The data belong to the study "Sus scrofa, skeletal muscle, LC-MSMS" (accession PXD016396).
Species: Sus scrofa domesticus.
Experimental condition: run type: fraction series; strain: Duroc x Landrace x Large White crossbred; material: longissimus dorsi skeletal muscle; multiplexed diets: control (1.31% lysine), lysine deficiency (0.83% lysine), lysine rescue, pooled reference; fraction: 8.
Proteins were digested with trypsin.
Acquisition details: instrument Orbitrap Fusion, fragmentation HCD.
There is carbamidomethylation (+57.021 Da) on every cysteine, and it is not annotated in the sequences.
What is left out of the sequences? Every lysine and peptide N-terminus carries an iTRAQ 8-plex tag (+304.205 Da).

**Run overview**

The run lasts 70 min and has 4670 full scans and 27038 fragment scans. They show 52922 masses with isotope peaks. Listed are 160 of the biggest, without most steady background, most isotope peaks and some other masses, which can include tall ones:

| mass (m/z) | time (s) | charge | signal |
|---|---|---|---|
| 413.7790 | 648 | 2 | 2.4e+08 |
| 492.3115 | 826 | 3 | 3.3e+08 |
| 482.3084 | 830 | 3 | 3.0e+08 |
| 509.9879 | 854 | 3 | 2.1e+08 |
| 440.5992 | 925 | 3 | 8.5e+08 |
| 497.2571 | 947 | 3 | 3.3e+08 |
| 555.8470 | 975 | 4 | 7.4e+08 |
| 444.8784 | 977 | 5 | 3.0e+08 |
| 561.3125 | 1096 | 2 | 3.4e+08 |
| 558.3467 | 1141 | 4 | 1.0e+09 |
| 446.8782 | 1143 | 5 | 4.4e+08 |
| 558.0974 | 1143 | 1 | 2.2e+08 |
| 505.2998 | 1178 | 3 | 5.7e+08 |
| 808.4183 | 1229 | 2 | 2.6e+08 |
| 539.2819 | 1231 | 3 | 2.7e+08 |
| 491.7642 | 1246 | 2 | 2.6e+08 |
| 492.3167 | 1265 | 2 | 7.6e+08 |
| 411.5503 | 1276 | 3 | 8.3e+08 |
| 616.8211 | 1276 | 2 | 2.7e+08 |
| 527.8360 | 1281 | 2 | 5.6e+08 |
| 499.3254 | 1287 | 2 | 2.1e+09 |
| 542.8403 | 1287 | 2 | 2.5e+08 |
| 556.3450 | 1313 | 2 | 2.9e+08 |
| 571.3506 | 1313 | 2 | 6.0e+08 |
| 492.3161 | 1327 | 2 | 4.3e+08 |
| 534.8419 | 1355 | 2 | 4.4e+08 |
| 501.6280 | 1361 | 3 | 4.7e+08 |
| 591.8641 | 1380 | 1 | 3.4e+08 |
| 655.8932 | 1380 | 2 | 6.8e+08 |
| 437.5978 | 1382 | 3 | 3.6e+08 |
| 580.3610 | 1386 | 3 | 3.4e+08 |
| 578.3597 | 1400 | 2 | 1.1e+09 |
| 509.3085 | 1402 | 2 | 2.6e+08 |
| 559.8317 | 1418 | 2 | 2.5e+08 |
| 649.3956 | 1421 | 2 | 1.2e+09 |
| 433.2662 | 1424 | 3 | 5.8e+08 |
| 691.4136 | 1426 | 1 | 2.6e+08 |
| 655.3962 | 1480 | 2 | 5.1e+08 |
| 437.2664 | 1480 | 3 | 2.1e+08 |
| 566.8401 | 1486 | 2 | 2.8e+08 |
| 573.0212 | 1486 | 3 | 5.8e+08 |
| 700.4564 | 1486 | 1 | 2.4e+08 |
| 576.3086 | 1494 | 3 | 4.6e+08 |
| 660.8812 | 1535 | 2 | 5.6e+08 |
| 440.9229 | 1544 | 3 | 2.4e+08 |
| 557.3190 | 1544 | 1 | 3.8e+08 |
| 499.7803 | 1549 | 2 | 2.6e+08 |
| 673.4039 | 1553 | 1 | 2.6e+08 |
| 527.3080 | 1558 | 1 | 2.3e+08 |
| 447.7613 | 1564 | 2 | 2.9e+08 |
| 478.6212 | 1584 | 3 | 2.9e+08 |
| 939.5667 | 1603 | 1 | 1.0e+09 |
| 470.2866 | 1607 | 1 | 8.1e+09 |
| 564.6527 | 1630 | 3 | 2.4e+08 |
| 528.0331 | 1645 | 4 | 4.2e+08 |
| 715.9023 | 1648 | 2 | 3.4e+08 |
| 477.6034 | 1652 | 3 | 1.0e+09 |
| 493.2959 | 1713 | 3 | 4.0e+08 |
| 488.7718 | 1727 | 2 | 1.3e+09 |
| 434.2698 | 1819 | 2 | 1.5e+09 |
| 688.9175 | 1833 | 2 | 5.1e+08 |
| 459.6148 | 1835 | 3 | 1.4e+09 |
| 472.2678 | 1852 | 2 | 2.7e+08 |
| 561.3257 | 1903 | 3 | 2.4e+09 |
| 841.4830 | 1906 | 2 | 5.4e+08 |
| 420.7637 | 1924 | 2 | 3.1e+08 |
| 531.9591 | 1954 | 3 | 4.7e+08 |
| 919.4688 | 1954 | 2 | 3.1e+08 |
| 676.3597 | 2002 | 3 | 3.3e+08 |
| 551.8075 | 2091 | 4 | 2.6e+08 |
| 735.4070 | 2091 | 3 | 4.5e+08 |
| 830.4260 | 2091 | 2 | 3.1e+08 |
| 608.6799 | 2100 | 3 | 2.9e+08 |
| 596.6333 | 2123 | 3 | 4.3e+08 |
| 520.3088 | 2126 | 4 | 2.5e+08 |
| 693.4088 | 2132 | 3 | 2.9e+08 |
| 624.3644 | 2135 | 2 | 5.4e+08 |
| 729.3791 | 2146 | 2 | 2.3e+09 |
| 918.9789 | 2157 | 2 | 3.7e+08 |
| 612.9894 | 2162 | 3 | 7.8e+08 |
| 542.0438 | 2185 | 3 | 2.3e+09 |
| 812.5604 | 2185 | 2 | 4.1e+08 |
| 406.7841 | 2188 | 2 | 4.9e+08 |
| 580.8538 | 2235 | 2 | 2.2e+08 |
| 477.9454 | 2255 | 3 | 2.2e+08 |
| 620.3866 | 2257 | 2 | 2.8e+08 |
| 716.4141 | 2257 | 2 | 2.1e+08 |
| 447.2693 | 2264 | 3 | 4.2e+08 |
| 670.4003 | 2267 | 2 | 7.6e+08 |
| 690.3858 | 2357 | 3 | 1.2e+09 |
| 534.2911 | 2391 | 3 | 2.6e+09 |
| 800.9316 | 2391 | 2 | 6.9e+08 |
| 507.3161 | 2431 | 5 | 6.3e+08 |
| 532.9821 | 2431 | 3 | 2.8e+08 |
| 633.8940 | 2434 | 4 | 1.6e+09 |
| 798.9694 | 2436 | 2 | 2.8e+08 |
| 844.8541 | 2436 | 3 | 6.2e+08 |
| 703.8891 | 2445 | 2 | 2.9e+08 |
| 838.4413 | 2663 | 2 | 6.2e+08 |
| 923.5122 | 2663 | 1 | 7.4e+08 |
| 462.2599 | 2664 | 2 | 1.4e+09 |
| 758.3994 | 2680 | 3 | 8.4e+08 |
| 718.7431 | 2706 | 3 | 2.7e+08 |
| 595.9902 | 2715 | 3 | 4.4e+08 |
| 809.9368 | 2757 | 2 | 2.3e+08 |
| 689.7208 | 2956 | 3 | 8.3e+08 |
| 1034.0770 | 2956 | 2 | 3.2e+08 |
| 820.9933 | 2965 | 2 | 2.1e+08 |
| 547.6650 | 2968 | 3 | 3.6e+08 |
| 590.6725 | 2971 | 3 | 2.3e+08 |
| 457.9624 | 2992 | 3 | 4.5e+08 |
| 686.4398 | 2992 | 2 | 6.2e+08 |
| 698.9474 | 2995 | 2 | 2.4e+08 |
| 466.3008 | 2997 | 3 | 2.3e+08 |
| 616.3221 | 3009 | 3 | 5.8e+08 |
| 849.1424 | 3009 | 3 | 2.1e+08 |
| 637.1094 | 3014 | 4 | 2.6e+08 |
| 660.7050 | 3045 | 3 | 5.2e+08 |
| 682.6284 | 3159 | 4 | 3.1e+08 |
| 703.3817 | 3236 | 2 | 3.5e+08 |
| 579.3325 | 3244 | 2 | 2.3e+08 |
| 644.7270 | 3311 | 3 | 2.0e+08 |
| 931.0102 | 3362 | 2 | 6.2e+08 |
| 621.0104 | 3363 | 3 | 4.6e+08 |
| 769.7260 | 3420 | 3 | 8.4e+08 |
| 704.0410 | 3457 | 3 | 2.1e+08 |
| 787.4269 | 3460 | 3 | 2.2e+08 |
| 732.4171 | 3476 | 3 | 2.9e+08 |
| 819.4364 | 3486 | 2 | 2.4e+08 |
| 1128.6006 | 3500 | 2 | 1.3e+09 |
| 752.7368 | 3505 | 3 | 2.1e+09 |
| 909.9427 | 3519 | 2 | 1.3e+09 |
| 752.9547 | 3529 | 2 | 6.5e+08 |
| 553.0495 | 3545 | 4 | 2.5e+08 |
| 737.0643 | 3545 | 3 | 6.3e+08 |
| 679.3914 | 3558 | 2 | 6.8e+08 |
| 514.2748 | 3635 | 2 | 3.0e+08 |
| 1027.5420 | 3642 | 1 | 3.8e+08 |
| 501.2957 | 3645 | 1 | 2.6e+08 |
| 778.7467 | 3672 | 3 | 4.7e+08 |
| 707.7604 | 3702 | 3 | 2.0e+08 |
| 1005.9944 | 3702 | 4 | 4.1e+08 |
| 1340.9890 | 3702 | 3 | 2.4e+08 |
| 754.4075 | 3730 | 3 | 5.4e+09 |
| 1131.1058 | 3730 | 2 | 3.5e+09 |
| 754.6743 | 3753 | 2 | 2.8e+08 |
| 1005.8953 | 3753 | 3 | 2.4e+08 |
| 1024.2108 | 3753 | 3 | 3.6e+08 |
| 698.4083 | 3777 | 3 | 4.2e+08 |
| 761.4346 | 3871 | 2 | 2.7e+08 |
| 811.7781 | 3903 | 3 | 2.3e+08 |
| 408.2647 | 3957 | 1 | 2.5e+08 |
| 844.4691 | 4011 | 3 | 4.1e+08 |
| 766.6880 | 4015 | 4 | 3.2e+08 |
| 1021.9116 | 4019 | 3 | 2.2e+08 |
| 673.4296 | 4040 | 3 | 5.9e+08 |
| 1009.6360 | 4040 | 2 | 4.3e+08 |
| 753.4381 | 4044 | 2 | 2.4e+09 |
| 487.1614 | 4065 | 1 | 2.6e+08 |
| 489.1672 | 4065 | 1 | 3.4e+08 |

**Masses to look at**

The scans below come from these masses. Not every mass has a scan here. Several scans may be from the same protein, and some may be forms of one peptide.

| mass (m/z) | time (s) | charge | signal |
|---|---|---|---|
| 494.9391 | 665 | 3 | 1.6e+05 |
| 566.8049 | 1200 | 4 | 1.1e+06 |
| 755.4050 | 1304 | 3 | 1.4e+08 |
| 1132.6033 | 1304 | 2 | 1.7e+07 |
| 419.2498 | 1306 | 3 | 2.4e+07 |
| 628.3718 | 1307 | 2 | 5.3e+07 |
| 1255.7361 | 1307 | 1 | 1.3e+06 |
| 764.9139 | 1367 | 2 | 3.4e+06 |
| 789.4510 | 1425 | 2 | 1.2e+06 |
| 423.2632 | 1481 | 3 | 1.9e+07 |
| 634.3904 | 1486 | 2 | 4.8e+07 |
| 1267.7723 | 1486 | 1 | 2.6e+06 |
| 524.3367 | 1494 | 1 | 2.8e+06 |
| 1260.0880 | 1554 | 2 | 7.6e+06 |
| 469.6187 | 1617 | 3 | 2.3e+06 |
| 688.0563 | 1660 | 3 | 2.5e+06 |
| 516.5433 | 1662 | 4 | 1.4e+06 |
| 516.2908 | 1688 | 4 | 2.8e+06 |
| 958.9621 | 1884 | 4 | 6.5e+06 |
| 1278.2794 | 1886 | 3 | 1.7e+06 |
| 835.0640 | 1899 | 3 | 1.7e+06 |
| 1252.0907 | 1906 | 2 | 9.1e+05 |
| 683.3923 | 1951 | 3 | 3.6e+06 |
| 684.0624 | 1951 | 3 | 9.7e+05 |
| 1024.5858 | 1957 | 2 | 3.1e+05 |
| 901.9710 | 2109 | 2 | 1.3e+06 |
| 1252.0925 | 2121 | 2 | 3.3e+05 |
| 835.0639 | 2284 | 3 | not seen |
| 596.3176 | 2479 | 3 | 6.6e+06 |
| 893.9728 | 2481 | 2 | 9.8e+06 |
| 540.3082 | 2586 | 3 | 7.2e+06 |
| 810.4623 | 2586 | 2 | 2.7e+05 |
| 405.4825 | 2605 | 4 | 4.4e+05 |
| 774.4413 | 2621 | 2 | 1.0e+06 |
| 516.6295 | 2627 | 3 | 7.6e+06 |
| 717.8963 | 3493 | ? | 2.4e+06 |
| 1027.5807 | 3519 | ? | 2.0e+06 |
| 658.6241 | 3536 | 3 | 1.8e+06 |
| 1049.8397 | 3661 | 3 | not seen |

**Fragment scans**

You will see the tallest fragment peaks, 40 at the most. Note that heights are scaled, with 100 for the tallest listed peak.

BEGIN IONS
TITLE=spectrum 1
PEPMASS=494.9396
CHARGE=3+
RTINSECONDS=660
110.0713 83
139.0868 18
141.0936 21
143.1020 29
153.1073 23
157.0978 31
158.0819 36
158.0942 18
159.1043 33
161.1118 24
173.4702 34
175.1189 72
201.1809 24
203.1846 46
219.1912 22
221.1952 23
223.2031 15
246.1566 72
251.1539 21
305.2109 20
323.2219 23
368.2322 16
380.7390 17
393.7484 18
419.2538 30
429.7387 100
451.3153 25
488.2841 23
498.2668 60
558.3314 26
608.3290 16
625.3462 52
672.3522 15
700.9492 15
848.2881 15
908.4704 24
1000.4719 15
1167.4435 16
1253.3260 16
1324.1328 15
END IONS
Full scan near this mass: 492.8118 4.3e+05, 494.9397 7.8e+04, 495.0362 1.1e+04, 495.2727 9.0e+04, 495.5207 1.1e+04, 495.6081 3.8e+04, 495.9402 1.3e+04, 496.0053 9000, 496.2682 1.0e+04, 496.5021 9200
Peptide matches:
* NRPADHLEAR	99%
Protein: Acireductone dioxygenase (RNASEH1, A0A8D1NY87)
Assignments: imm. H (110.07), y1-NH3 (158.09), y1 (175.12), y2 (246.16), tag ion (305.21), b1 (419.25), b5 2+ (429.74), y4 (488.28), b6 2+ (498.27), b2-NH3 (558.33), y5 (625.35), y8 (908.47)

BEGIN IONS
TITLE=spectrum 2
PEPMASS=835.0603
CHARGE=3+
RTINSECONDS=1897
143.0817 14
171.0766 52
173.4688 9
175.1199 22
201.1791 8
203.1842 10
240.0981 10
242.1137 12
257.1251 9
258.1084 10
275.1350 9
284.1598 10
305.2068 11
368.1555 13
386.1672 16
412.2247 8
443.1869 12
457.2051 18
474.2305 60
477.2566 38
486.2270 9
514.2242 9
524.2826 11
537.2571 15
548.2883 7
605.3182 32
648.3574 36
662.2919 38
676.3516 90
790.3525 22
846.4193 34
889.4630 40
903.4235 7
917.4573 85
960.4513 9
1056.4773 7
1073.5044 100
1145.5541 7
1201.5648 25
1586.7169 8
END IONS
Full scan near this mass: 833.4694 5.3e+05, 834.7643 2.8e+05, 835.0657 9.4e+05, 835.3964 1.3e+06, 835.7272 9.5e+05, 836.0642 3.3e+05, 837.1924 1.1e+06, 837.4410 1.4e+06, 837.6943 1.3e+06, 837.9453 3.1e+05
Peptide matches:
* GDAGAP(ox)GAP(ox)GSQGAP(ox)GLQGMP(ox)GER	75%
* something else	25%
Protein: Alpha1 chain of type I collagen (COL1A1, A0A1S7J210), if the peptide is right
Assignments: int(P(ox)G-CO) (143.08), int(P(ox)G) (171.08), y1 (175.12), int(P(ox)GS-H2O) (240.10), int(GAP(ox)) (242.11), int(QGA) (257.13), int(P(ox)GS) (258.11), int(P(ox)GL) (284.16), int(P(ox)GSQ) (386.17), int(P(ox)GSQG) (443.19), y4-NH3 (457.21), y4 (474.23), b2 (477.26), int(P(ox)GSQGA) (514.22), y10 2+ (537.26), b3 (548.29), b4 (605.32), a5 (648.36), y6 (662.29), b5 (676.35), y7 (790.35), b7 (846.42), a8 (889.46), y8 (903.42), b8 (917.46), y9 (960.45), y10-NH3 (1056.48), y10 (1073.50), y12 (1201.56), y16 (1586.72)

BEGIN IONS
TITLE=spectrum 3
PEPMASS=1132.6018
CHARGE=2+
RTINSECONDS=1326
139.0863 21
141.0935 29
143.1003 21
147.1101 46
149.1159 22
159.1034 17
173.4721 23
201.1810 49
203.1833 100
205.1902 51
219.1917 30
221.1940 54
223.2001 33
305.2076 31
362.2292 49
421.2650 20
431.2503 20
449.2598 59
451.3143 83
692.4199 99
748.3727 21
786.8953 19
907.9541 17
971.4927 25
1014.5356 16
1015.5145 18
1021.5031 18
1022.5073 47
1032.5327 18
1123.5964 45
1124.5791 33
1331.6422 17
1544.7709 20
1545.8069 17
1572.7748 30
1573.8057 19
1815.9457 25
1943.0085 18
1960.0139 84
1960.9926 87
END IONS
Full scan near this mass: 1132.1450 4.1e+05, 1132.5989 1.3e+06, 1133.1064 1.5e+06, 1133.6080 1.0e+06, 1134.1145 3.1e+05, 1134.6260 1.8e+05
Peptide matches:
* GSP(ox)GEAGRP(ox)GEAGLP(ox)GAK	40%
* something else	60%
Protein: Alpha1 chain of type I collagen (COL1A1, A0A1S7J210), if the peptide is right
Assignments: b1 (362.23), a2 (421.27), b2-H2O (431.25), b2 (449.26), y1 (451.31), y4 (692.42), b5 (748.37), b14 2+ (786.90), b8-NH3 (1015.51), b8 (1032.53), precursor-H2O 2+ (1123.60), b11 (1331.64), b14 (1572.77), y16 (1815.95)

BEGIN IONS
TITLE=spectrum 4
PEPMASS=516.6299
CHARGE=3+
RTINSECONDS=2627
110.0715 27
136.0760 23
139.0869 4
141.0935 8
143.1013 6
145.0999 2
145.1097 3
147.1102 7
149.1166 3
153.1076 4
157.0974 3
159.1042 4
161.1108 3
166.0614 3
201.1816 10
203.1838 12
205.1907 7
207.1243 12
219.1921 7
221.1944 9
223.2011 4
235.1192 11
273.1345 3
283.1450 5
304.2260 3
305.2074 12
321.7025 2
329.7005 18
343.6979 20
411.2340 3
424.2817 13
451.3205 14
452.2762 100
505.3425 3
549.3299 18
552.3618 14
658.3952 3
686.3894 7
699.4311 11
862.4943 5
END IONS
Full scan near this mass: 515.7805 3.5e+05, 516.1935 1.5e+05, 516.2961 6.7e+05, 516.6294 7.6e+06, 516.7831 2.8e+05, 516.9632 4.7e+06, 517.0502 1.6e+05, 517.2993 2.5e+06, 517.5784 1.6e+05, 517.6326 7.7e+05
Peptide matches:
* FPHYFTK	99%
Protein: Cytochrome b-c1 complex subunit 8 (UQCRQ, A0A8D0SHY6)
Assignments: imm. H (110.07), imm. Y (136.08), int(PH-CO) (207.12), int(PH) (235.12), b3 2+ (343.70), a1 (424.28), y1 (451.32), b1 (452.28), b2 (549.33), y2 (552.36), a3 (658.40), b3 (686.39), y3 (699.43), y4 (862.49)

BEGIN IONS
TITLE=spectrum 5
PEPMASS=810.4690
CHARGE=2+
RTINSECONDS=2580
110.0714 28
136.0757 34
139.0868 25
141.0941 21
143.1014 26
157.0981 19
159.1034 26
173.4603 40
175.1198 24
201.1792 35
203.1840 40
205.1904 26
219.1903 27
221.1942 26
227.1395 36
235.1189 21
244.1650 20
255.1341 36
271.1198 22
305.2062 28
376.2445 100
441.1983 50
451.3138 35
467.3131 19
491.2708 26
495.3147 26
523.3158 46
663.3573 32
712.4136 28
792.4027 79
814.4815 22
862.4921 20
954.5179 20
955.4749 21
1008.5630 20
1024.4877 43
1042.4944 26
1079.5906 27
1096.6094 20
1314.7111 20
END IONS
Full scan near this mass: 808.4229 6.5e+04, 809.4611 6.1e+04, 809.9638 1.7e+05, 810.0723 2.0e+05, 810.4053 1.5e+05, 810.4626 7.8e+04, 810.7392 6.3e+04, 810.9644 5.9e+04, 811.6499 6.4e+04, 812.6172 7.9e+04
Peptide matches:
* AFPHYFTK at M+1	95%
Protein: Cytochrome b-c1 complex subunit 8 (UQCRQ, A0A8D0SHY6)
Assignments: imm. H (110.07), imm. Y (136.08), b1 (376.24), y1 (451.31), y5-H2O 2+ (491.27), a2 (495.31), b2 (523.32), y4 (862.49), y6-NH3 (1079.59), y6 (1096.61)

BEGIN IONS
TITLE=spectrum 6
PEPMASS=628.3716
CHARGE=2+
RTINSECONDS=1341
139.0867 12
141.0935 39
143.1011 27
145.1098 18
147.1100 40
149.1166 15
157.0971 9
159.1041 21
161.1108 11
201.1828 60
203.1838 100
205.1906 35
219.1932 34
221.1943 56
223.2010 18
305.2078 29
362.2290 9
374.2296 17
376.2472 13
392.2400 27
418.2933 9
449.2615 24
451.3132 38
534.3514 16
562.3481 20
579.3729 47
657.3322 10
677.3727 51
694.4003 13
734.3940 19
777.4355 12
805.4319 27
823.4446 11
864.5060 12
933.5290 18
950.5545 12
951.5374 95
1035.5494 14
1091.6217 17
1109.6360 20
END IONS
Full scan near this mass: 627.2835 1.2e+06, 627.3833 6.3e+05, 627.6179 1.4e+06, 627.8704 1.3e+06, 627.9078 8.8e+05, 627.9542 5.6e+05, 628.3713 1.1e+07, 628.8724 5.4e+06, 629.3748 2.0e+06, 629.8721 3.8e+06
Peptide matches:
* SGLDGAK	99%
Protein: Alpha1 chain of type I collagen (COL1A1, A0A1S7J210)
Assignments: b1 (392.24), b2 (449.26), y1 (451.31), a3 (534.35), b3 (562.35), y3 (579.37), b4 (677.37), y4 (694.40), b5 (734.39), a6 (777.44), b6 (805.43), y6 (864.51)

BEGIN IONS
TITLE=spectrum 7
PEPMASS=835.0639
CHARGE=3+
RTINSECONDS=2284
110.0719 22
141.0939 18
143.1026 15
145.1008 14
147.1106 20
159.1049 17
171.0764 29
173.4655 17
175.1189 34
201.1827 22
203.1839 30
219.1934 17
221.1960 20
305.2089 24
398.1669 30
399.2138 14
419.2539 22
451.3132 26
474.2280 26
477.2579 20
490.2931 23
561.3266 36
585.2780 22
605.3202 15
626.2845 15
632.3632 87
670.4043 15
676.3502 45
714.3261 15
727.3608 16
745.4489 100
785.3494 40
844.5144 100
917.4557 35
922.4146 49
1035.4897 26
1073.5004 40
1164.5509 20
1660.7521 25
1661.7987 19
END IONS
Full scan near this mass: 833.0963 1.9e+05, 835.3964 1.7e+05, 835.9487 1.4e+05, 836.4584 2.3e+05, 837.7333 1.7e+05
Peptide matches:
* GDAGAP(ox)GAP(ox)GSQGAP(ox)GLQGMP(ox)GER	30%
* GDAGAP(ox)GAP(ox)GSQGAPGLQGM(ox)P(ox)GER	10%
* something else	60%
Protein: Alpha1 chain of type I collagen (COL1A1, A0A1S7J210), if the peptide is right
Assignments under the best match: y1 (175.12), tag ion (305.21), y4 (474.23), b2 (477.26), b4 (605.32), b5 (676.35), y16-NH3 2+ (785.35), b8 (917.46), y10 (1073.50)

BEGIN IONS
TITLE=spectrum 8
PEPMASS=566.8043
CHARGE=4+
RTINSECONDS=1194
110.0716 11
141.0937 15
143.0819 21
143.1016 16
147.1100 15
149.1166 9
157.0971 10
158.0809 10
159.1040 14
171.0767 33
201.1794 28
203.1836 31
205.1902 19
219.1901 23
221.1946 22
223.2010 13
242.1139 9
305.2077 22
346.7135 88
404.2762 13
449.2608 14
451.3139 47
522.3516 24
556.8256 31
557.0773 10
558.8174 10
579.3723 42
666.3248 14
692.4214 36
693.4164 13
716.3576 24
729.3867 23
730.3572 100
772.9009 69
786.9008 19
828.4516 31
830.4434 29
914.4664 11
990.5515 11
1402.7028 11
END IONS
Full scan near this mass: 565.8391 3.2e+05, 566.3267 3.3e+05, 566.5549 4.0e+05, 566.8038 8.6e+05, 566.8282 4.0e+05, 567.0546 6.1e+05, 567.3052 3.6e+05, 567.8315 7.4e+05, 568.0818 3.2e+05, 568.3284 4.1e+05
Peptide matches:
* GSP(ox)GEAGRP(ox)GEAGLP(ox)GAK	35%
* something else	65%
Protein: Alpha1 chain of type I collagen (COL1A1, A0A1S7J210), if the peptide is right
Assignments: int(P(ox)GA) (242.11), y4 2+ (346.71), b2 (449.26), y1 (451.31), y2 (522.35), y3 (579.37), b11 2+ (666.32), y4 (692.42), b13 2+ (730.36), b14 2+ (786.90)

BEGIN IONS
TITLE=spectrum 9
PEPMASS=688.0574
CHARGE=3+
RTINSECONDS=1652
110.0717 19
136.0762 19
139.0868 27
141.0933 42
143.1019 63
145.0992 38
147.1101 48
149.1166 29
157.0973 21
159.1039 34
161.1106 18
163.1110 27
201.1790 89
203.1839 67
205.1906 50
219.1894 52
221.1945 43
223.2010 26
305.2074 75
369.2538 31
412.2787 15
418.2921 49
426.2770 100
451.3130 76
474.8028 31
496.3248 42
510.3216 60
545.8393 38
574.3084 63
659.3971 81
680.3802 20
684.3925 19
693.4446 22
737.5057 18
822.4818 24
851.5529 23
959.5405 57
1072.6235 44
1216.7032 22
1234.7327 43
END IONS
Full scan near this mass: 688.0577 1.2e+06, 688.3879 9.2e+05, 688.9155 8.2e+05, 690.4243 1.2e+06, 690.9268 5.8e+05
Peptide matches:
* KNPAAYENDK	99%
Protein: Cytochrome b-c1 complex subunit 8 (UQCRQ, A0A8D0SHY6)
Assignments: imm. Y (136.08), tag ion (305.21), b1 2+ (369.25), b2 2+ (426.28), y1 (451.31), b3 2+ (474.80), b4 2+ (510.32), b5 2+ (545.84), y3 (680.38), b1 (737.51), b2 (851.55)

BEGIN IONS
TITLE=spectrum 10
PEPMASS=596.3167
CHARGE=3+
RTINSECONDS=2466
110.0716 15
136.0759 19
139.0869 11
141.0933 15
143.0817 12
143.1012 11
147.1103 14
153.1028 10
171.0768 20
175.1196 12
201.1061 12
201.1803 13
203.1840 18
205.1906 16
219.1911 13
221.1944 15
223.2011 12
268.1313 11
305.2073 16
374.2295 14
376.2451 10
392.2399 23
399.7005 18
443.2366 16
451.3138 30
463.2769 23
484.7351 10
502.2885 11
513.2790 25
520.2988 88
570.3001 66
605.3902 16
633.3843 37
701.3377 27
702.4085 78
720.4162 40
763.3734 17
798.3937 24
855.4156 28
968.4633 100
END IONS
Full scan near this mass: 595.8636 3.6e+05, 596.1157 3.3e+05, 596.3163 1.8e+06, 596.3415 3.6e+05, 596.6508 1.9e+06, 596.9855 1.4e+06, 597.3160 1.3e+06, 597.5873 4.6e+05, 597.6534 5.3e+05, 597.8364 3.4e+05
Peptide matches:
* SAGISVP(ox)GPMGPSGPR	99%
Protein: Alpha1 chain of type I collagen (COL1A1, A0A1S7J210)
Assignments: int(P(ox)G-CO) (143.08), int(P(ox)G) (171.08), y1 (175.12), int(P(ox)GP) (268.13), y8 2+ (399.70), b2 (463.28), y10 2+ (484.74), b3-H2O (502.29), y5 (513.28), b3 (520.30), y6 (570.30), a4 (605.39), b4 (633.38), y7 (701.34), b5-H2O (702.41), b5 (720.42), y8 (798.39), y9 (855.42), y10 (968.46)

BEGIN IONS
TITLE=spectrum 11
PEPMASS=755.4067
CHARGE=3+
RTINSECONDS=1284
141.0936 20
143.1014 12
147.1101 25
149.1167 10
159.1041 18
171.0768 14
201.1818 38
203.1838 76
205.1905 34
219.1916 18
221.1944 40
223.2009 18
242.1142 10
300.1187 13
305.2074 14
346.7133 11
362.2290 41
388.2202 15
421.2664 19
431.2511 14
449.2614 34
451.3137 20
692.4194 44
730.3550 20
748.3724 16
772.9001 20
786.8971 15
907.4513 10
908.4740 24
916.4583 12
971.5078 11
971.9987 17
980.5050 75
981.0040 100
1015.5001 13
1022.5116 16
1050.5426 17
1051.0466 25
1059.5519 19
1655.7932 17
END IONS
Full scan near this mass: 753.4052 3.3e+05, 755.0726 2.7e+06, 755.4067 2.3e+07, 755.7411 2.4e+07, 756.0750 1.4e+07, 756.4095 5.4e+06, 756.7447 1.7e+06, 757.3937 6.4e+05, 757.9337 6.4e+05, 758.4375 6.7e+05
Peptide matches:
* GSP(ox)GEAGRP(ox)GEAGLP(ox)GAK	40%
* something else	60%
Protein: Alpha1 chain of type I collagen (COL1A1, A0A1S7J210), if the peptide is right
Assignments: int(P(ox)GA) (242.11), int(P(ox)GE) (300.12), y4 2+ (346.71), b1 (362.23), a2 (421.27), b2-H2O (431.25), b2 (449.26), y1 (451.31), y4 (692.42), b13 2+ (730.36), b5 (748.37), b14 2+ (786.90), b17 2+ (907.45), y16 2+ (908.47), b8-NH3 (1015.50)

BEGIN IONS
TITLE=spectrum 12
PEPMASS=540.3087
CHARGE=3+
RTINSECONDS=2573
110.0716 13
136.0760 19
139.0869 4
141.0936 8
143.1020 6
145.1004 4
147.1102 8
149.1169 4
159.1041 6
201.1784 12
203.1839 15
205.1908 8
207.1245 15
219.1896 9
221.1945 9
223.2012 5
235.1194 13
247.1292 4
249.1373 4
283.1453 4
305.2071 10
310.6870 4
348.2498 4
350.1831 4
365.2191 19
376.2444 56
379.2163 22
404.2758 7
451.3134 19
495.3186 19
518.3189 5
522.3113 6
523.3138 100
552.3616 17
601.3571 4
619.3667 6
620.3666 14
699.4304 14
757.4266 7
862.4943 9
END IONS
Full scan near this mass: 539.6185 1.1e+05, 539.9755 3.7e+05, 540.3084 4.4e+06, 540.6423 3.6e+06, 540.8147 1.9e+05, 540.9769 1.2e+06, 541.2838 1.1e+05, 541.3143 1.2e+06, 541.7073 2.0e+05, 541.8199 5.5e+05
Relative to scan 4, this peptide measures about 71.04 Da heavier. The peaks in common include scan 4's y1, y2, y3 and y4. Shifted by that mass, divided by the ion's charge: scan 4's b1 to 523.31 (b2 here), b2 to 620.37 (b3 here), b3 to 757.43 (b4 here), b3 2+ to 379.22 (b4 2+ here).
Peptide matches:
* AFPHYFTK	99%
Protein: Cytochrome b-c1 complex subunit 8 (UQCRQ, A0A8D0SHY6)
Assignments: imm. H (110.07), imm. Y (136.08), int(PH-CO) (207.12), int(PH) (235.12), a1 (348.25), b1 (376.24), b4 2+ (379.22), y1 (451.31), a2 (495.32), b2 (523.31), y2 (552.36), b3 (620.37), y3 (699.43), b4 (757.43), y4 (862.49)

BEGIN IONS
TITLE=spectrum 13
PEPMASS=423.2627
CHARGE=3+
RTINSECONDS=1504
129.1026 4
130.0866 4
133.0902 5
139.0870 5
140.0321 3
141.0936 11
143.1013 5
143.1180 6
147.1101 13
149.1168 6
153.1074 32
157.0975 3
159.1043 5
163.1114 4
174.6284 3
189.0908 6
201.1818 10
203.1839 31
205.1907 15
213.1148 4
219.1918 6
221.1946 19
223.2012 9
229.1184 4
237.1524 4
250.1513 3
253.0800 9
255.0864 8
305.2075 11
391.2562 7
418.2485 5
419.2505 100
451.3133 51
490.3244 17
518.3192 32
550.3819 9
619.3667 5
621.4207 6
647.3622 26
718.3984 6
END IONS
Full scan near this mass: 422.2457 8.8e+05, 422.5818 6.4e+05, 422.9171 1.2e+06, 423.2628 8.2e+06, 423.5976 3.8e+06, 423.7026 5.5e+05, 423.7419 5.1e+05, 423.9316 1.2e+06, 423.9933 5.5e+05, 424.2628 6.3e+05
Peptide matches:
* VGEGAVK	90%
Protein: Protein O-mannose kinase (A0A4X1U8T9)
Assignments: y1 (451.31), y2 (550.38), a4 (619.37), y3 (621.42), b4 (647.36), b5 (718.40)

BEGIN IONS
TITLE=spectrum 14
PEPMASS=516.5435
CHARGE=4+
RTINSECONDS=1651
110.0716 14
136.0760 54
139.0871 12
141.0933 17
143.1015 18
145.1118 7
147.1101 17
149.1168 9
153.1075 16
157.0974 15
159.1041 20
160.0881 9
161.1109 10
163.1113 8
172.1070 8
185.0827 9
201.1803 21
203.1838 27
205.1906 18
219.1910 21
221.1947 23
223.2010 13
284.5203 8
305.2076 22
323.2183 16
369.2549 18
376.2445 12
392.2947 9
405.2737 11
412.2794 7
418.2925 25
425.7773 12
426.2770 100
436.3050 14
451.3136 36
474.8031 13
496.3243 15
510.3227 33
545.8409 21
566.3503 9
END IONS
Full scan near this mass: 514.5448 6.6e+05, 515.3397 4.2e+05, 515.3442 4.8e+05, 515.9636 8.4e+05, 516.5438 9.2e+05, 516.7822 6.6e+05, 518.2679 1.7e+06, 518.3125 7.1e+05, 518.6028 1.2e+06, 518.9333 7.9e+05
Peptide matches:
* KNPAAYENDK at M+1	65%
* KNPAAYEN(deam)DK	35%
Protein: Cytochrome b-c1 complex subunit 8 (UQCRQ, A0A8D0SHY6)
Assignments under the best match: imm. Y (136.08), tag ion (305.21), b1 2+ (369.25), b2 2+ (426.28), y1 (451.31), b3 2+ (474.80), b4 2+ (510.32), b5 2+ (545.84)

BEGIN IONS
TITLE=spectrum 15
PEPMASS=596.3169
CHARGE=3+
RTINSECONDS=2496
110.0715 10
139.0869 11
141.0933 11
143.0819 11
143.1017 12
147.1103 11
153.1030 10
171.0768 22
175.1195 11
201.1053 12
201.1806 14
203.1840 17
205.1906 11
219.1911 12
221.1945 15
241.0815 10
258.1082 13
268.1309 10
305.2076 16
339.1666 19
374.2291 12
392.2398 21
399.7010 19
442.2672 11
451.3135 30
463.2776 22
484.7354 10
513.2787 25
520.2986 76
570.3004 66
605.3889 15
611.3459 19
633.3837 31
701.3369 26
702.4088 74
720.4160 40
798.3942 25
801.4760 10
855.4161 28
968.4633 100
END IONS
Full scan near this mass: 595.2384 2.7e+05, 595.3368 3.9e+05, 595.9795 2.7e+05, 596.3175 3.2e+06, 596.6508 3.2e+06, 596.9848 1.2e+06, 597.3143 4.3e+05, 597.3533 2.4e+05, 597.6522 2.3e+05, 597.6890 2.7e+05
Same precursor as scan 10. The peaks in common include that scan's y5, y6, y7, y8, y8 2+, y9, y10 and y10 2+.
Peptide matches:
* SAGISVP(ox)GPMGPSGPR	99%
Protein: Alpha1 chain of type I collagen (COL1A1, A0A1S7J210)
Assignments: int(P(ox)G-CO) (143.08), int(P(ox)G) (171.08), y1 (175.12), int(P(ox)GP) (268.13), int(PSGP) (339.17), y8 2+ (399.70), b2 (463.28), y10 2+ (484.74), y5 (513.28), b3 (520.30), y6 (570.30), a4 (605.39), b4 (633.38), y7 (701.34), b5-H2O (702.41), b5 (720.42), y8 (798.39), b6-H2O (801.48), y9 (855.42), y10 (968.46)

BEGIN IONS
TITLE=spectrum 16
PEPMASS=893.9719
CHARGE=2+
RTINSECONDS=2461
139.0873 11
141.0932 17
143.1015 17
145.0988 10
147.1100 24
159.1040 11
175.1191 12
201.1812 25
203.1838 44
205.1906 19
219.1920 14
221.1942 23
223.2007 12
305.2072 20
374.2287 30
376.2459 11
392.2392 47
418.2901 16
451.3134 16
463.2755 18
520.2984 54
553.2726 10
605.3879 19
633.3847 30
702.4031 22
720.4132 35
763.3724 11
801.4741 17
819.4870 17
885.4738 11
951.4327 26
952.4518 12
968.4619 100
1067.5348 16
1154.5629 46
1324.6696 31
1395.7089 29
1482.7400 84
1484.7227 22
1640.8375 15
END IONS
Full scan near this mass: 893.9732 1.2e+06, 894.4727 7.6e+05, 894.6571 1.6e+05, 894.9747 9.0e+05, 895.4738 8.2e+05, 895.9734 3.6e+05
Same neutral mass as scan 15, at another charge. A modification may sit on another residue here, which would move the fragments between the two sites. Shared peaks include scan 15's b2, b3, b4, b5, y1 and y10.
Peptide matches:
* SAGISVPGPM(ox)GPSGPR	90%
Protein: Alpha1 chain of type I collagen (COL1A1, A0A1S7J210)
Assignments: y1 (175.12), b1 (392.24), b2 (463.28), b3 (520.30), y6-NH3 (553.27), a4 (605.39), b4 (633.38), b5-H2O (702.40), b5 (720.41), b6-H2O (801.47), b6 (819.49), precursor-NH3 2+ (885.47), y10-NH3 (951.43), y10 (968.46), y11 (1067.53), y12 (1154.56), y14 (1324.67), y15 (1395.71)

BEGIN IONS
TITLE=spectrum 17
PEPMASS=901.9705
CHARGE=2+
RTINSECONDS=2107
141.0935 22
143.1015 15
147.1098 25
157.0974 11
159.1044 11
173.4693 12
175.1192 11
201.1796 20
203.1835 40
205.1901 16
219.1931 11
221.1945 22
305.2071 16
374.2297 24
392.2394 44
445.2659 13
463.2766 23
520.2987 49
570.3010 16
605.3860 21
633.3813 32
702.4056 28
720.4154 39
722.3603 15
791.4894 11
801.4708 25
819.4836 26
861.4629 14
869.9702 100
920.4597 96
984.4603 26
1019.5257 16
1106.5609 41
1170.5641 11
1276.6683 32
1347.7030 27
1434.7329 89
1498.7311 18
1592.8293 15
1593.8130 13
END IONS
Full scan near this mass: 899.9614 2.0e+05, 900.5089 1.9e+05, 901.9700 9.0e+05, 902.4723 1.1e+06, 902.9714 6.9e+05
Peptide matches:
* SAGISVP(ox)GPM(ox)GPSGPR	45%
* SAGISVP(ox)GP(ox)MGPSGPR	15%
* something else	40%
Protein: Alpha1 chain of type I collagen (COL1A1, A0A1S7J210), if the peptide is right
Assignments under the best match: y1 (175.12), b1 (392.24), b2-H2O (445.27), b2 (463.28), b3 (520.30), y6 (570.30), a4 (605.39), b4 (633.38), b5-H2O (702.41), b5 (720.42), a6 (791.49), b6-H2O (801.47), b6 (819.48), precursor-CH4SO 2+ (869.97), y10-CH4SO (920.46), y10 (984.46), y11-CH4SO (1019.53), y12 (1170.56), y15-CH4SO (1347.70)

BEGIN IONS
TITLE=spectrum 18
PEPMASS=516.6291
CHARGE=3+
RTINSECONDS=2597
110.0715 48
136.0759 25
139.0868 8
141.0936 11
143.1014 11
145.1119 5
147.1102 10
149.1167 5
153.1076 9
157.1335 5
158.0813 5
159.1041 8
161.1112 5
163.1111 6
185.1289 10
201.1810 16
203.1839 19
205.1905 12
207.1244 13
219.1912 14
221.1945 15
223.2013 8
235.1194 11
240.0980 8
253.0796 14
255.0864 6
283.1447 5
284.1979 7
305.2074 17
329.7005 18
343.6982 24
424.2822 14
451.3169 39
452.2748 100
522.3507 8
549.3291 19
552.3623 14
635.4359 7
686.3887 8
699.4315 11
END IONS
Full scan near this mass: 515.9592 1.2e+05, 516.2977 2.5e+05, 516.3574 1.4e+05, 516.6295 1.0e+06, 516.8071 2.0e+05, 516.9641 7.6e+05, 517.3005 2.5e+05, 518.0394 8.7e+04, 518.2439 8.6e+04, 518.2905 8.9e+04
The same precursor as scan 4 and at about the same time. Recurring here: that scan's b1, b2, b3, b3 2+, y1, y2 and y3.
Peptide matches:
* FPHYFTK	98%
Protein: Cytochrome b-c1 complex subunit 8 (UQCRQ, A0A8D0SHY6)
Assignments: imm. H (110.07), imm. Y (136.08), int(PH-CO) (207.12), int(PH) (235.12), b3 2+ (343.70), a1 (424.28), y1 (451.32), b1 (452.27), b2 (549.33), y2 (552.36), b3 (686.39), y3 (699.43)

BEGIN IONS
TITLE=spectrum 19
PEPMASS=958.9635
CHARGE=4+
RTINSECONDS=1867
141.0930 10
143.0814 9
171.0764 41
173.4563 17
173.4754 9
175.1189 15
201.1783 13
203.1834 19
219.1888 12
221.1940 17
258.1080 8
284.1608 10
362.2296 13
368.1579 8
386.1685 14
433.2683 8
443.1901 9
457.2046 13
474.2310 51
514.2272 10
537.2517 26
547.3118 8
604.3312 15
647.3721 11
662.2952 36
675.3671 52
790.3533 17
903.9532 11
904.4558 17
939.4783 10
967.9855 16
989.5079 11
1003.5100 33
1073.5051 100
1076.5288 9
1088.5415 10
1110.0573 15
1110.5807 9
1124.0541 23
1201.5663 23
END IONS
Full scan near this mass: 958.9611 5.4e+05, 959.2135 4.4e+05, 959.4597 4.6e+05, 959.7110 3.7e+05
Peptide matches:
* GANGAP(ox)GNDGAKGDAGAP(ox)GAP(ox)GSQGAP(ox)GLQGMP(ox)GER	35%
* something else	65%
Protein: Alpha1 chain of type I collagen (COL1A1, A0A1S7J210), if the peptide is right
Assignments: int(P(ox)G-CO) (143.08), int(P(ox)G) (171.08), y1 (175.12), int(P(ox)GS) (258.11), int(P(ox)GL) (284.16), b1 (362.23), int(P(ox)GSQ) (386.17), b2 (433.27), int(P(ox)GSQG) (443.19), y4-NH3 (457.20), y4 (474.23), int(P(ox)GSQGA) (514.23), y10 2+ (537.25), b3 (547.31), b4 (604.33), a5 (647.37), y6 (662.30), b5 (675.37), y7 (790.35), b14 2+ (903.95), b14 2+ isotope (904.46), b15 2+ (939.48), b16 2+ (967.99), b17 2+ (1003.51), y10 (1073.51), b19 2+ (1088.54), b20 2+ (1124.05), y12 (1201.57)

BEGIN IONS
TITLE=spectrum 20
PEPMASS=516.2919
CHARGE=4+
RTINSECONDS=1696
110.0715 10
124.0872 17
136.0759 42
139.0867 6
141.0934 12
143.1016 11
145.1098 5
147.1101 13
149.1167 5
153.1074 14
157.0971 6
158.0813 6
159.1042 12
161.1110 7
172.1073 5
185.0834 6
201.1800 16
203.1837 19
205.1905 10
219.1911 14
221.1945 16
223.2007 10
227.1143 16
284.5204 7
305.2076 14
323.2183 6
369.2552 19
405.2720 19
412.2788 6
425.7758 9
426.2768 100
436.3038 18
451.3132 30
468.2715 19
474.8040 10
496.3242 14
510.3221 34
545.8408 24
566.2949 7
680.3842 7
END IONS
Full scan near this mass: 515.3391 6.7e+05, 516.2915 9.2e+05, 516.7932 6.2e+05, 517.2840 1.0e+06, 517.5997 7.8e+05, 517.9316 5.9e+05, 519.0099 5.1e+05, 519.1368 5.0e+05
Same neutral mass as scan 9, in a different charge state. Recurring here: that scan's b1 2+, b2 2+, b3 2+, b4 2+, b5 2+, y1 and y3.
Peptide matches:
* KNPAAYENDK	99%
Protein: Cytochrome b-c1 complex subunit 8 (UQCRQ, A0A8D0SHY6)
Assignments: imm. Y (136.08), tag ion (305.21), b1 2+ (369.26), b2 2+ (426.28), y1 (451.31), b3 2+ (474.80), b4 2+ (510.32), b5 2+ (545.84), y3 (680.38)

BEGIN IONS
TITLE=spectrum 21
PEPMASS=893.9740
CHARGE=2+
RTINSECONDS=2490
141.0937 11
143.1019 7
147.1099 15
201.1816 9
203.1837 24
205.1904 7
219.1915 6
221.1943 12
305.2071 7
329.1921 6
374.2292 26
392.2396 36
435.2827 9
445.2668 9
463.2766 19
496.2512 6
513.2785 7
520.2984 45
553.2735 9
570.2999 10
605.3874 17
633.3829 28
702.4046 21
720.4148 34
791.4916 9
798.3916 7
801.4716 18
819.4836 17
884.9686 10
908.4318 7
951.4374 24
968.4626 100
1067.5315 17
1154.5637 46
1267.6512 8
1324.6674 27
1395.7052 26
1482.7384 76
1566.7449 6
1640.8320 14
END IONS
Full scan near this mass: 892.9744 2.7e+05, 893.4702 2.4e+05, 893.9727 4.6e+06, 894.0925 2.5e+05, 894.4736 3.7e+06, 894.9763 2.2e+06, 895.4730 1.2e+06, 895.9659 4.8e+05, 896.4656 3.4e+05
The same precursor as scan 16 and at about the same time. Recurring here: scan 16's b4, b5, b6, y10, y11, y12, y14 and y15.
Peptide matches:
* SAGISVPGPM(ox)GPSGPR	65%
* SAGISVP(ox)GPMGPSGPR	30%
Protein: Alpha1 chain of type I collagen (COL1A1, A0A1S7J210)
Assignments under the best match: y3 (329.19), b1 (392.24), a2 (435.28), b2-H2O (445.27), b2 (463.28), y5-NH3 (496.25), y5 (513.28), b3 (520.30), y6-NH3 (553.27), y6 (570.30), b4 (633.38), b5-H2O (702.40), b5 (720.41), a6 (791.49), b6-H2O (801.47), b6 (819.48), precursor-H2O 2+ (884.97), y10-NH3 (951.44), y10 (968.46), y11 (1067.53), y12 (1154.56), y13 (1267.65), y14 (1324.67), y15 (1395.71)

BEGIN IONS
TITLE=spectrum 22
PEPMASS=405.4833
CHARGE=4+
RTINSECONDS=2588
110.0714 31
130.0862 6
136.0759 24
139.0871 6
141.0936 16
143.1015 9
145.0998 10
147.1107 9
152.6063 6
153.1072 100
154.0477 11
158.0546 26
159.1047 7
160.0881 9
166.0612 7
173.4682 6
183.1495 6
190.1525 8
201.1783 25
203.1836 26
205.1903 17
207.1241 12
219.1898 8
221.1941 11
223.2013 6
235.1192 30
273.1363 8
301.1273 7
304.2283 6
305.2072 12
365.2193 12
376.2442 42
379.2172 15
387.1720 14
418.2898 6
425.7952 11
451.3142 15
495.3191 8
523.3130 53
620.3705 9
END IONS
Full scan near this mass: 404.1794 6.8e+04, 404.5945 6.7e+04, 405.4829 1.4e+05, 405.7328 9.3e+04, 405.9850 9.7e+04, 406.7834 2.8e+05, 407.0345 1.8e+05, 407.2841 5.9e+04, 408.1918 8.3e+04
The same neutral mass as scan 12, in a different charge state and at about the same time. Shared peaks include that scan's b1, b2, b3, b4 2+ and y1.
Peptide matches:
* AFPHYFTK	99%
Protein: Cytochrome b-c1 complex subunit 8 (UQCRQ, A0A8D0SHY6)
Assignments: imm. H (110.07), imm. Y (136.08), tag ion (305.21), b1 (376.24), b4 2+ (379.22), y1 (451.31), a2 (495.32), b2 (523.31), b3 (620.37)

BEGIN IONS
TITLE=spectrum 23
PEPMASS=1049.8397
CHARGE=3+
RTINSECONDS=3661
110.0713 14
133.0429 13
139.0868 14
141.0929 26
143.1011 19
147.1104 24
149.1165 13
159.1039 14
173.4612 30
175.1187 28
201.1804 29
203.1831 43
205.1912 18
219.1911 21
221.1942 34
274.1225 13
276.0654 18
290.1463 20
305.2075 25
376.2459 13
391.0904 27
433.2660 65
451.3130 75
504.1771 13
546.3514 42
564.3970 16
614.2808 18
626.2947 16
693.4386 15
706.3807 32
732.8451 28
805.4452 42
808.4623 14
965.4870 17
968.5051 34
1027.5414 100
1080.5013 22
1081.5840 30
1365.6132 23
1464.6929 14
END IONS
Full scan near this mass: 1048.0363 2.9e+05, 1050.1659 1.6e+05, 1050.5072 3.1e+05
Peptide matches:
* QICVCDNGNVLCDDVICDEIK	99%
Protein: Alpha1 chain of type I collagen (COL1A1, A0A1S7J210)
Assignments: imm. C(cam) (133.04), tag ion (305.21), int(CDD) (391.09), b1 (433.27), y1 (451.31), b2 (546.35), y2 (564.40), y3 (693.44), b3 (706.38), b4 (805.45), y4 (808.46), b5 (965.49), y5 (968.51), b6 (1080.50), y6 (1081.58), b9 (1365.61), b10 (1464.69)

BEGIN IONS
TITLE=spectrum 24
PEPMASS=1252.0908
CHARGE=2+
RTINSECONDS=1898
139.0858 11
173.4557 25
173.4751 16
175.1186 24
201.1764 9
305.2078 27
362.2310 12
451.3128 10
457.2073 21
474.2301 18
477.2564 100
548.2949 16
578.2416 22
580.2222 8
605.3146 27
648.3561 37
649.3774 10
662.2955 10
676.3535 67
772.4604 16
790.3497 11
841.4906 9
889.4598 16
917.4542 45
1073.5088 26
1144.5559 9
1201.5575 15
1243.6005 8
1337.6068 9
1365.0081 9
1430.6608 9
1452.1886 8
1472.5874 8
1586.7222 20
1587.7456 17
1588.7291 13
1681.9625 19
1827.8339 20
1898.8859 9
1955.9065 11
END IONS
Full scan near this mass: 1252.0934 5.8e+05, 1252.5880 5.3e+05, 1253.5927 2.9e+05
Peptide matches:
* GDAGAP(ox)GAP(ox)GSQGAP(ox)GLQGMP(ox)GER	70%
* something else	30%
Protein: Alpha1 chain of type I collagen (COL1A1, A0A1S7J210), if the peptide is right
Assignments: y1 (175.12), b1 (362.23), y4-NH3 (457.21), y4 (474.23), b2 (477.26), b3 (548.29), b4 (605.31), a5 (648.36), y6 (662.30), b5 (676.35), y7 (790.35), a8 (889.46), b8 (917.45), y10 (1073.51), y11 (1144.56), y12 (1201.56), precursor-NH3 2+ (1243.60), b14 (1430.66), y16 (1586.72), y19 (1827.83), b19 (1898.89), y21 (1955.91)

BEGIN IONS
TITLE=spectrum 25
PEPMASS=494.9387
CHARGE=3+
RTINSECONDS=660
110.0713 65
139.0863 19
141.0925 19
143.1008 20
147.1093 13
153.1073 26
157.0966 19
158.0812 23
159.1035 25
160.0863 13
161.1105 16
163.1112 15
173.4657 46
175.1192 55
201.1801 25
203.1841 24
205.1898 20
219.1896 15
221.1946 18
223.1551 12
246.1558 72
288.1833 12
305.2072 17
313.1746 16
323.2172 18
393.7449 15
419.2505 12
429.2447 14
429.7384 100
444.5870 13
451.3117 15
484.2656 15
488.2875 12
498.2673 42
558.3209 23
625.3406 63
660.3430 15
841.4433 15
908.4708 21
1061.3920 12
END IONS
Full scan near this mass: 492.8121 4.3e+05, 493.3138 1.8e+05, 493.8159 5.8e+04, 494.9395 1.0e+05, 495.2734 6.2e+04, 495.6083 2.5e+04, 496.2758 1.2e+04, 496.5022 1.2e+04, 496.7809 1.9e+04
Same precursor as scan 1 and at about the same time. Recurring here: that scan's b1, b5 2+, b6 2+, y1, y2, y4, y5 and y8.
Peptide matches:
* NRPADHLEAR	99%
Protein: Acireductone dioxygenase (RNASEH1, A0A8D1NY87)
Assignments: imm. H (110.07), y1 (175.12), y2 (246.16), b2 2+ (288.18), y5 2+ (313.17), b1 (419.25), b5 2+ (429.74), y4 (488.29), b6 2+ (498.27), b2-NH3 (558.32), y5 (625.34), b5-NH3 (841.44), y8 (908.47)

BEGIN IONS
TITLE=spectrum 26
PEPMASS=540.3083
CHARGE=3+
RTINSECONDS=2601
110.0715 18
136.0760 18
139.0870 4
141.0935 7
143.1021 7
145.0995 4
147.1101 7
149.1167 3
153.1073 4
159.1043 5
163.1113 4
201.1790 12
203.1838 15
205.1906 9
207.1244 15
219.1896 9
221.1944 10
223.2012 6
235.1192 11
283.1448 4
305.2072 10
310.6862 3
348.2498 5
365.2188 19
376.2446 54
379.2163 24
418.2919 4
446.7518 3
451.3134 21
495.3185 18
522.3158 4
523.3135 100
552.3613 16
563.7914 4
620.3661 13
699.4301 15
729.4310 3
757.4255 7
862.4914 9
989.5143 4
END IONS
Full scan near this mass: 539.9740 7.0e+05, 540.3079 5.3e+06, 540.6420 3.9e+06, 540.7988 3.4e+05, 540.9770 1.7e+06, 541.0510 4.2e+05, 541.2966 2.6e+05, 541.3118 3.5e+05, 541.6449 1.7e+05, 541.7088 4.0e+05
The same neutral mass as scan 22, in a different charge state and at about the same time. The peaks in common include that scan's b1, b2, b3, b4 2+ and y1.
Peptide matches:
* AFPHYFTK	99%
Protein: Cytochrome b-c1 complex subunit 8 (UQCRQ, A0A8D0SHY6)
Assignments: imm. H (110.07), imm. Y (136.08), int(PH-CO) (207.12), int(PH) (235.12), a1 (348.25), b1 (376.24), b4 2+ (379.22), y1 (451.31), a2 (495.32), b2 (523.31), y2 (552.36), b3 (620.37), y3 (699.43), a4 (729.43), b4 (757.43), y4 (862.49)

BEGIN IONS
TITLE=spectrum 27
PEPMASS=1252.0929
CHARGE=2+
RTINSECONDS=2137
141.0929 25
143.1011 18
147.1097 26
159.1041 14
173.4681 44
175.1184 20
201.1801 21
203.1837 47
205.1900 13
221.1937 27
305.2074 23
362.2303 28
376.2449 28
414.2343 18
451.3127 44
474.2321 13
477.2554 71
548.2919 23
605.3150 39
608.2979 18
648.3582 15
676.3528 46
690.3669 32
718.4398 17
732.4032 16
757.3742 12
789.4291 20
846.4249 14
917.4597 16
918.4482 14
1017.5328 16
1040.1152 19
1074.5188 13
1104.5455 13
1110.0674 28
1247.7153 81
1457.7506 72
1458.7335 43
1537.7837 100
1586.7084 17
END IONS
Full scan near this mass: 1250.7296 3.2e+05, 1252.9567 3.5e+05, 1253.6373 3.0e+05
Peptide matches:
* GDAGAP(ox)GAP(ox)GSQGAP(ox)GLQGMP(ox)GER	25%
* GDAGAP(ox)GAP(ox)GSQGAPGLQGM(ox)P(ox)GER	5%
* GDAGAP(ox)GAPGSQGAP(ox)GLQGM(ox)P(ox)GER	5%
* something else	65%
Protein: Alpha1 chain of type I collagen (COL1A1, A0A1S7J210), if the peptide is right
Assignments under the best match: y1 (175.12), b1 (362.23), y4 (474.23), b2 (477.26), b3 (548.29), b4 (605.32), a5 (648.36), b5 (676.35), b7 (846.42), b8 (917.46), y16 (1586.71)

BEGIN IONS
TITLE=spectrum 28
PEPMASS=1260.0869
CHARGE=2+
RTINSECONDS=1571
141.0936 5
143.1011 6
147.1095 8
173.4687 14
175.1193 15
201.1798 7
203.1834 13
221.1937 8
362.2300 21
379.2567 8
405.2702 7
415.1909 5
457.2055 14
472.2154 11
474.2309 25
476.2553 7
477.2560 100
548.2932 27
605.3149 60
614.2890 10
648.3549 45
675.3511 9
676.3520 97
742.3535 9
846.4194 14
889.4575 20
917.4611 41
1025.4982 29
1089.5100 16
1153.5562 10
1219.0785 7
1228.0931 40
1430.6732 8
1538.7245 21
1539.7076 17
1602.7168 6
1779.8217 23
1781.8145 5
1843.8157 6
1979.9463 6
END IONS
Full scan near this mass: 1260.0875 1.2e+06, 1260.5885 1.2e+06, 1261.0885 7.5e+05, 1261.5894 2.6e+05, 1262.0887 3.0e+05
Peptide matches:
* GDAGAP(ox)GAP(ox)GSQGAP(ox)GLQGM(ox)P(ox)GER	40%
* something else	60%
Protein: Alpha1 chain of type I collagen (COL1A1, A0A1S7J210), if the peptide is right
Assignments: y1 (175.12), b1 (362.23), y4-NH3 (457.21), y4 (474.23), b2 (477.26), b3 (548.29), b4 (605.31), y6-CH4SO (614.29), a5 (648.35), b5 (676.35), b7 (846.42), a8 (889.46), b8 (917.46), y10-CH4SO (1025.50), y10 (1089.51), y12-CH4SO (1153.56), b14 (1430.67), y16 (1602.72), y19-CH4SO (1779.82), y19 (1843.82)

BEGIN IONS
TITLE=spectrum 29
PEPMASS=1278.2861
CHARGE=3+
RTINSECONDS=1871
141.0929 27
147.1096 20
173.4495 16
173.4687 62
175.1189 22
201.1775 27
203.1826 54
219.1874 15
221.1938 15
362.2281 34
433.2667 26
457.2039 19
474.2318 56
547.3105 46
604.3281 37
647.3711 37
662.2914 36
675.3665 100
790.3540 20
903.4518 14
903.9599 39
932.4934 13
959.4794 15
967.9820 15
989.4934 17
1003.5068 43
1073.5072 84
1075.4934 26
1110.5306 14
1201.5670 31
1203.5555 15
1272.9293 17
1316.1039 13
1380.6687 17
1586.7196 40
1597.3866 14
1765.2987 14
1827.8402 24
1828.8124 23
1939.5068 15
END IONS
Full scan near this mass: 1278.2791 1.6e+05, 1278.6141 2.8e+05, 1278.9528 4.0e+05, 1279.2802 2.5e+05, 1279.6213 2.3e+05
Peptide matches:
* GANGAP(ox)GNDGAKGDAGAP(ox)GAP(ox)GSQGAP(ox)GLQGMP(ox)GER	40%
* something else	60%
Protein: Alpha1 chain of type I collagen (COL1A1, A0A1S7J210), if the peptide is right
Assignments: y1 (175.12), b1 (362.23), b2 (433.27), y4-NH3 (457.20), y4 (474.23), b3 (547.31), b4 (604.33), a5 (647.37), y6 (662.29), b5 (675.37), y7 (790.35), y8 (903.45), b14 2+ (903.96), b8 (959.48), b16 2+ (967.98), b17 2+ (1003.51), y10 (1073.51), y12 (1201.57), b26 2+ (1380.67), y16 (1586.72), y19 (1827.84)

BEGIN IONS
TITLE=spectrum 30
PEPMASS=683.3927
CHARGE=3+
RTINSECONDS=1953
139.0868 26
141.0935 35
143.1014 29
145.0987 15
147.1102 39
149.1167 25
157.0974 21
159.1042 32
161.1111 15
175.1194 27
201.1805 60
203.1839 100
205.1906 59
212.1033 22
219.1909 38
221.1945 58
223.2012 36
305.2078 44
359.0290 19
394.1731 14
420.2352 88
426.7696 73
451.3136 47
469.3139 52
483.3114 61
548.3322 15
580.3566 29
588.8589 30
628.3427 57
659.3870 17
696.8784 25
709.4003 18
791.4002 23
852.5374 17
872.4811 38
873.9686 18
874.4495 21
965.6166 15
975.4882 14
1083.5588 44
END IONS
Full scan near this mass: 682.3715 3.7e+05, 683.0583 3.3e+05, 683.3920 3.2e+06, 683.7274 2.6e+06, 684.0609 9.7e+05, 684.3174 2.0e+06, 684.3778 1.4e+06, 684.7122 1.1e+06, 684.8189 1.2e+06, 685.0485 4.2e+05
Peptide matches:
* DKLPNYEEK	99%
Protein: Acireductone dioxygenase (RNASEH1, A0A8D1NY87)
Assignments: tag ion (305.21), b1 (420.24), b2 2+ (426.77), y1 (451.31), b3 2+ (483.31), y2 (580.36), b5 2+ (588.86), y3 (709.40), b2 (852.54), b3 (965.62), y6 (1083.56)

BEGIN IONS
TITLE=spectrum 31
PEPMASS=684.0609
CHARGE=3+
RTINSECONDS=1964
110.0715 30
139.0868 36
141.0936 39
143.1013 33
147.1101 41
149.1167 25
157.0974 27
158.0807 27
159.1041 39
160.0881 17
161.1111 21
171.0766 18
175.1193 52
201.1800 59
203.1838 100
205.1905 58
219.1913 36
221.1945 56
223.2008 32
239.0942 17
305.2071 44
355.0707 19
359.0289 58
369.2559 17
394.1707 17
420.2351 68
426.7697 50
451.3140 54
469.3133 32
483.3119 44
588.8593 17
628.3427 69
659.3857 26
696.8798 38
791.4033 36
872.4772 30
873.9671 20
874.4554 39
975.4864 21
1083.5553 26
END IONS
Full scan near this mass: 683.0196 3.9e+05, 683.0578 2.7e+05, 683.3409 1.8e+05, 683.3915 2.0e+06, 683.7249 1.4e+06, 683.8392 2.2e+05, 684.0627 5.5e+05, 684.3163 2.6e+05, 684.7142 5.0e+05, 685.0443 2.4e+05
Peptide matches:
* DKLPNYEEK at M+2	98%
Protein: Acireductone dioxygenase (RNASEH1, A0A8D1NY87)
Assignments: b1 (420.24), b2 2+ (426.77), y1 (451.31), b3 2+ (483.31), b5 2+ (588.86), y6 (1083.56)

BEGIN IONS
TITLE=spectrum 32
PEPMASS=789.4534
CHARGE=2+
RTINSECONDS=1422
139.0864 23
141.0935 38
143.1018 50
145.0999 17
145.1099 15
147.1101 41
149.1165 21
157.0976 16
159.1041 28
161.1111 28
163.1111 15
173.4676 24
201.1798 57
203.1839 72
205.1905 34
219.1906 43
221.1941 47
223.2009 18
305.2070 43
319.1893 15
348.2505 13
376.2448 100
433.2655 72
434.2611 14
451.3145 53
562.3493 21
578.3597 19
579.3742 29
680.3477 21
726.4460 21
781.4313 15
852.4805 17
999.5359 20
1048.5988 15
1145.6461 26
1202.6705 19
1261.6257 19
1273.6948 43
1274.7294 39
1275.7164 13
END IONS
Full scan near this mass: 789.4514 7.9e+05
Peptide matches:
* AGPPVASDQK	99%
Protein: BCL2 like 13 (A0A8D0NEW2)
Assignments: a1 (348.25), b1 (376.24), b2 (433.27), y1 (451.31), y2-NH3 (562.35), y2 (579.37), b5 (726.45), y4 (781.43), y5 (852.48), b8 (999.54), y7 (1048.60), y8 (1145.65), y9 (1202.67)

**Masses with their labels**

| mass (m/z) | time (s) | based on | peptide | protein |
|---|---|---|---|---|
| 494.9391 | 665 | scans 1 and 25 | NRPADHLEAR | RNASEH1 |
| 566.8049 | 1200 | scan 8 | GSP(ox)GEAGRP(ox)GEAGLP(ox)GAK (only a guess) | COL1A1, if the peptide is right |
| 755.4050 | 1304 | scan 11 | GSP(ox)GEAGRP(ox)GEAGLP(ox)GAK (only a guess) | COL1A1, if the peptide is right |
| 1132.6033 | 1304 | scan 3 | GSP(ox)GEAGRP(ox)GEAGLP(ox)GAK (only a guess) | COL1A1, if the peptide is right |
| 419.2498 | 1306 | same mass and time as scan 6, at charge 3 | SGLDGAK | COL1A1 |
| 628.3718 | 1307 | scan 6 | SGLDGAK | COL1A1 |
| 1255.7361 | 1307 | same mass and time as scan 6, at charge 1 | SGLDGAK | COL1A1 |
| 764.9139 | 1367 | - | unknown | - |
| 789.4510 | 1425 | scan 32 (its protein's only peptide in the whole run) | AGPPVASDQK | BCL2 like 13 (A0A8D0NEW2) (rests on one peptide) |
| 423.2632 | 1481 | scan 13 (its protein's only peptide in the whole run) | VGEGAVK | Protein O-mannose kinase (A0A4X1U8T9) (rests on one peptide) |
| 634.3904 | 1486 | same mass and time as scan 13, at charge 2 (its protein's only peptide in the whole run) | VGEGAVK | Protein O-mannose kinase (A0A4X1U8T9) (rests on one peptide) |
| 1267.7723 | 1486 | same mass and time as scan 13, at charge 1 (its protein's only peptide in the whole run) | VGEGAVK | Protein O-mannose kinase (A0A4X1U8T9) (rests on one peptide) |
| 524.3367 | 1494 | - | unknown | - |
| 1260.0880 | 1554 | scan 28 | GDAGAP(ox)GAP(ox)GSQGAP(ox)GLQGM(ox)P(ox)GER (only a guess) | COL1A1, if the peptide is right |
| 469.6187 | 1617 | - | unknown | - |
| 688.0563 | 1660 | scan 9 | KNPAAYENDK | UQCRQ |
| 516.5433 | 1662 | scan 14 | KNPAAYENDK at M+1 (uncertain) | UQCRQ |
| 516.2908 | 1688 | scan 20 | KNPAAYENDK | UQCRQ |
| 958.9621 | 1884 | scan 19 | GANGAP(ox)GNDGAKGDAGAP(ox)GAP(ox)GSQGAP(ox)GLQGMP(ox)GER (only a guess) | COL1A1, if the peptide is right |
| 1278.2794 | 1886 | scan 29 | GANGAP(ox)GNDGAKGDAGAP(ox)GAP(ox)GSQGAP(ox)GLQGMP(ox)GER (only a guess) | COL1A1, if the peptide is right |
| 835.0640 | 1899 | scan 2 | GDAGAP(ox)GAP(ox)GSQGAP(ox)GLQGMP(ox)GER (uncertain) | COL1A1, if the peptide is right |
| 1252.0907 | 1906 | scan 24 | GDAGAP(ox)GAP(ox)GSQGAP(ox)GLQGMP(ox)GER (uncertain) | COL1A1, if the peptide is right |
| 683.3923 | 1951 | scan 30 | DKLPNYEEK | RNASEH1 |
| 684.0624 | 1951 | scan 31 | DKLPNYEEK at M+2 | RNASEH1 |
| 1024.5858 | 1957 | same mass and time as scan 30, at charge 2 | DKLPNYEEK | RNASEH1 |
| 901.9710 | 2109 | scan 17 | SAGISVP(ox)GPM(ox)GPSGPR (only a guess) | COL1A1, if the peptide is right |
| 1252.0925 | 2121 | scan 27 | GDAGAP(ox)GAP(ox)GSQGAP(ox)GLQGMP(ox)GER (only a guess) | COL1A1, if the peptide is right |
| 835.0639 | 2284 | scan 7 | GDAGAP(ox)GAP(ox)GSQGAP(ox)GLQGMP(ox)GER (only a guess) | COL1A1, if the peptide is right |
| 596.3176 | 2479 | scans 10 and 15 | SAGISVP(ox)GPMGPSGPR | COL1A1 |
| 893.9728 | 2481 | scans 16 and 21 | SAGISVPGPM(ox)GPSGPR | COL1A1 |
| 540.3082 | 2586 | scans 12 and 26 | AFPHYFTK | UQCRQ |
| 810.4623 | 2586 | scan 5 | AFPHYFTK at M+1 | UQCRQ |
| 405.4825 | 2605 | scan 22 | AFPHYFTK | UQCRQ |
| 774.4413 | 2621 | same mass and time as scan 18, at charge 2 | FPHYFTK | UQCRQ |
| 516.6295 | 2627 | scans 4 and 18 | FPHYFTK | UQCRQ |
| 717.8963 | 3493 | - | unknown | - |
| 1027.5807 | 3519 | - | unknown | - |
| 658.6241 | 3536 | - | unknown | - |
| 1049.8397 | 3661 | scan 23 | QICVCDNGNVLCDDVICDEIK | COL1A1 |

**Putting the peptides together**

- Scans 1, 25, 30 and 31: 2 peptides of Acireductone dioxygenase (RNASEH1, A0A8D1NY87). These scans cover residues 291-299 and 378-387 of its 398 residues.
- Scans 4, 5, 9, 12, 14, 18, 20, 22 and 26: 3 peptides of Cytochrome b-c1 complex subunit 8 (UQCRQ, A0A8D0SHY6). These scans cover residues 26-33 and 73-82 of its 82 residues.
- Scans 6, 10, 15, 16, 21 and 23: 3 peptides of Alpha1 chain of type I collagen (COL1A1, A0A1S7J210). These scans cover residues 62-82, 174-189 and 273-279 of its 1466 residues. Scans 2, 3, 7, 8, 11, 17, 19, 24, 27, 28 and 29 may belong here too.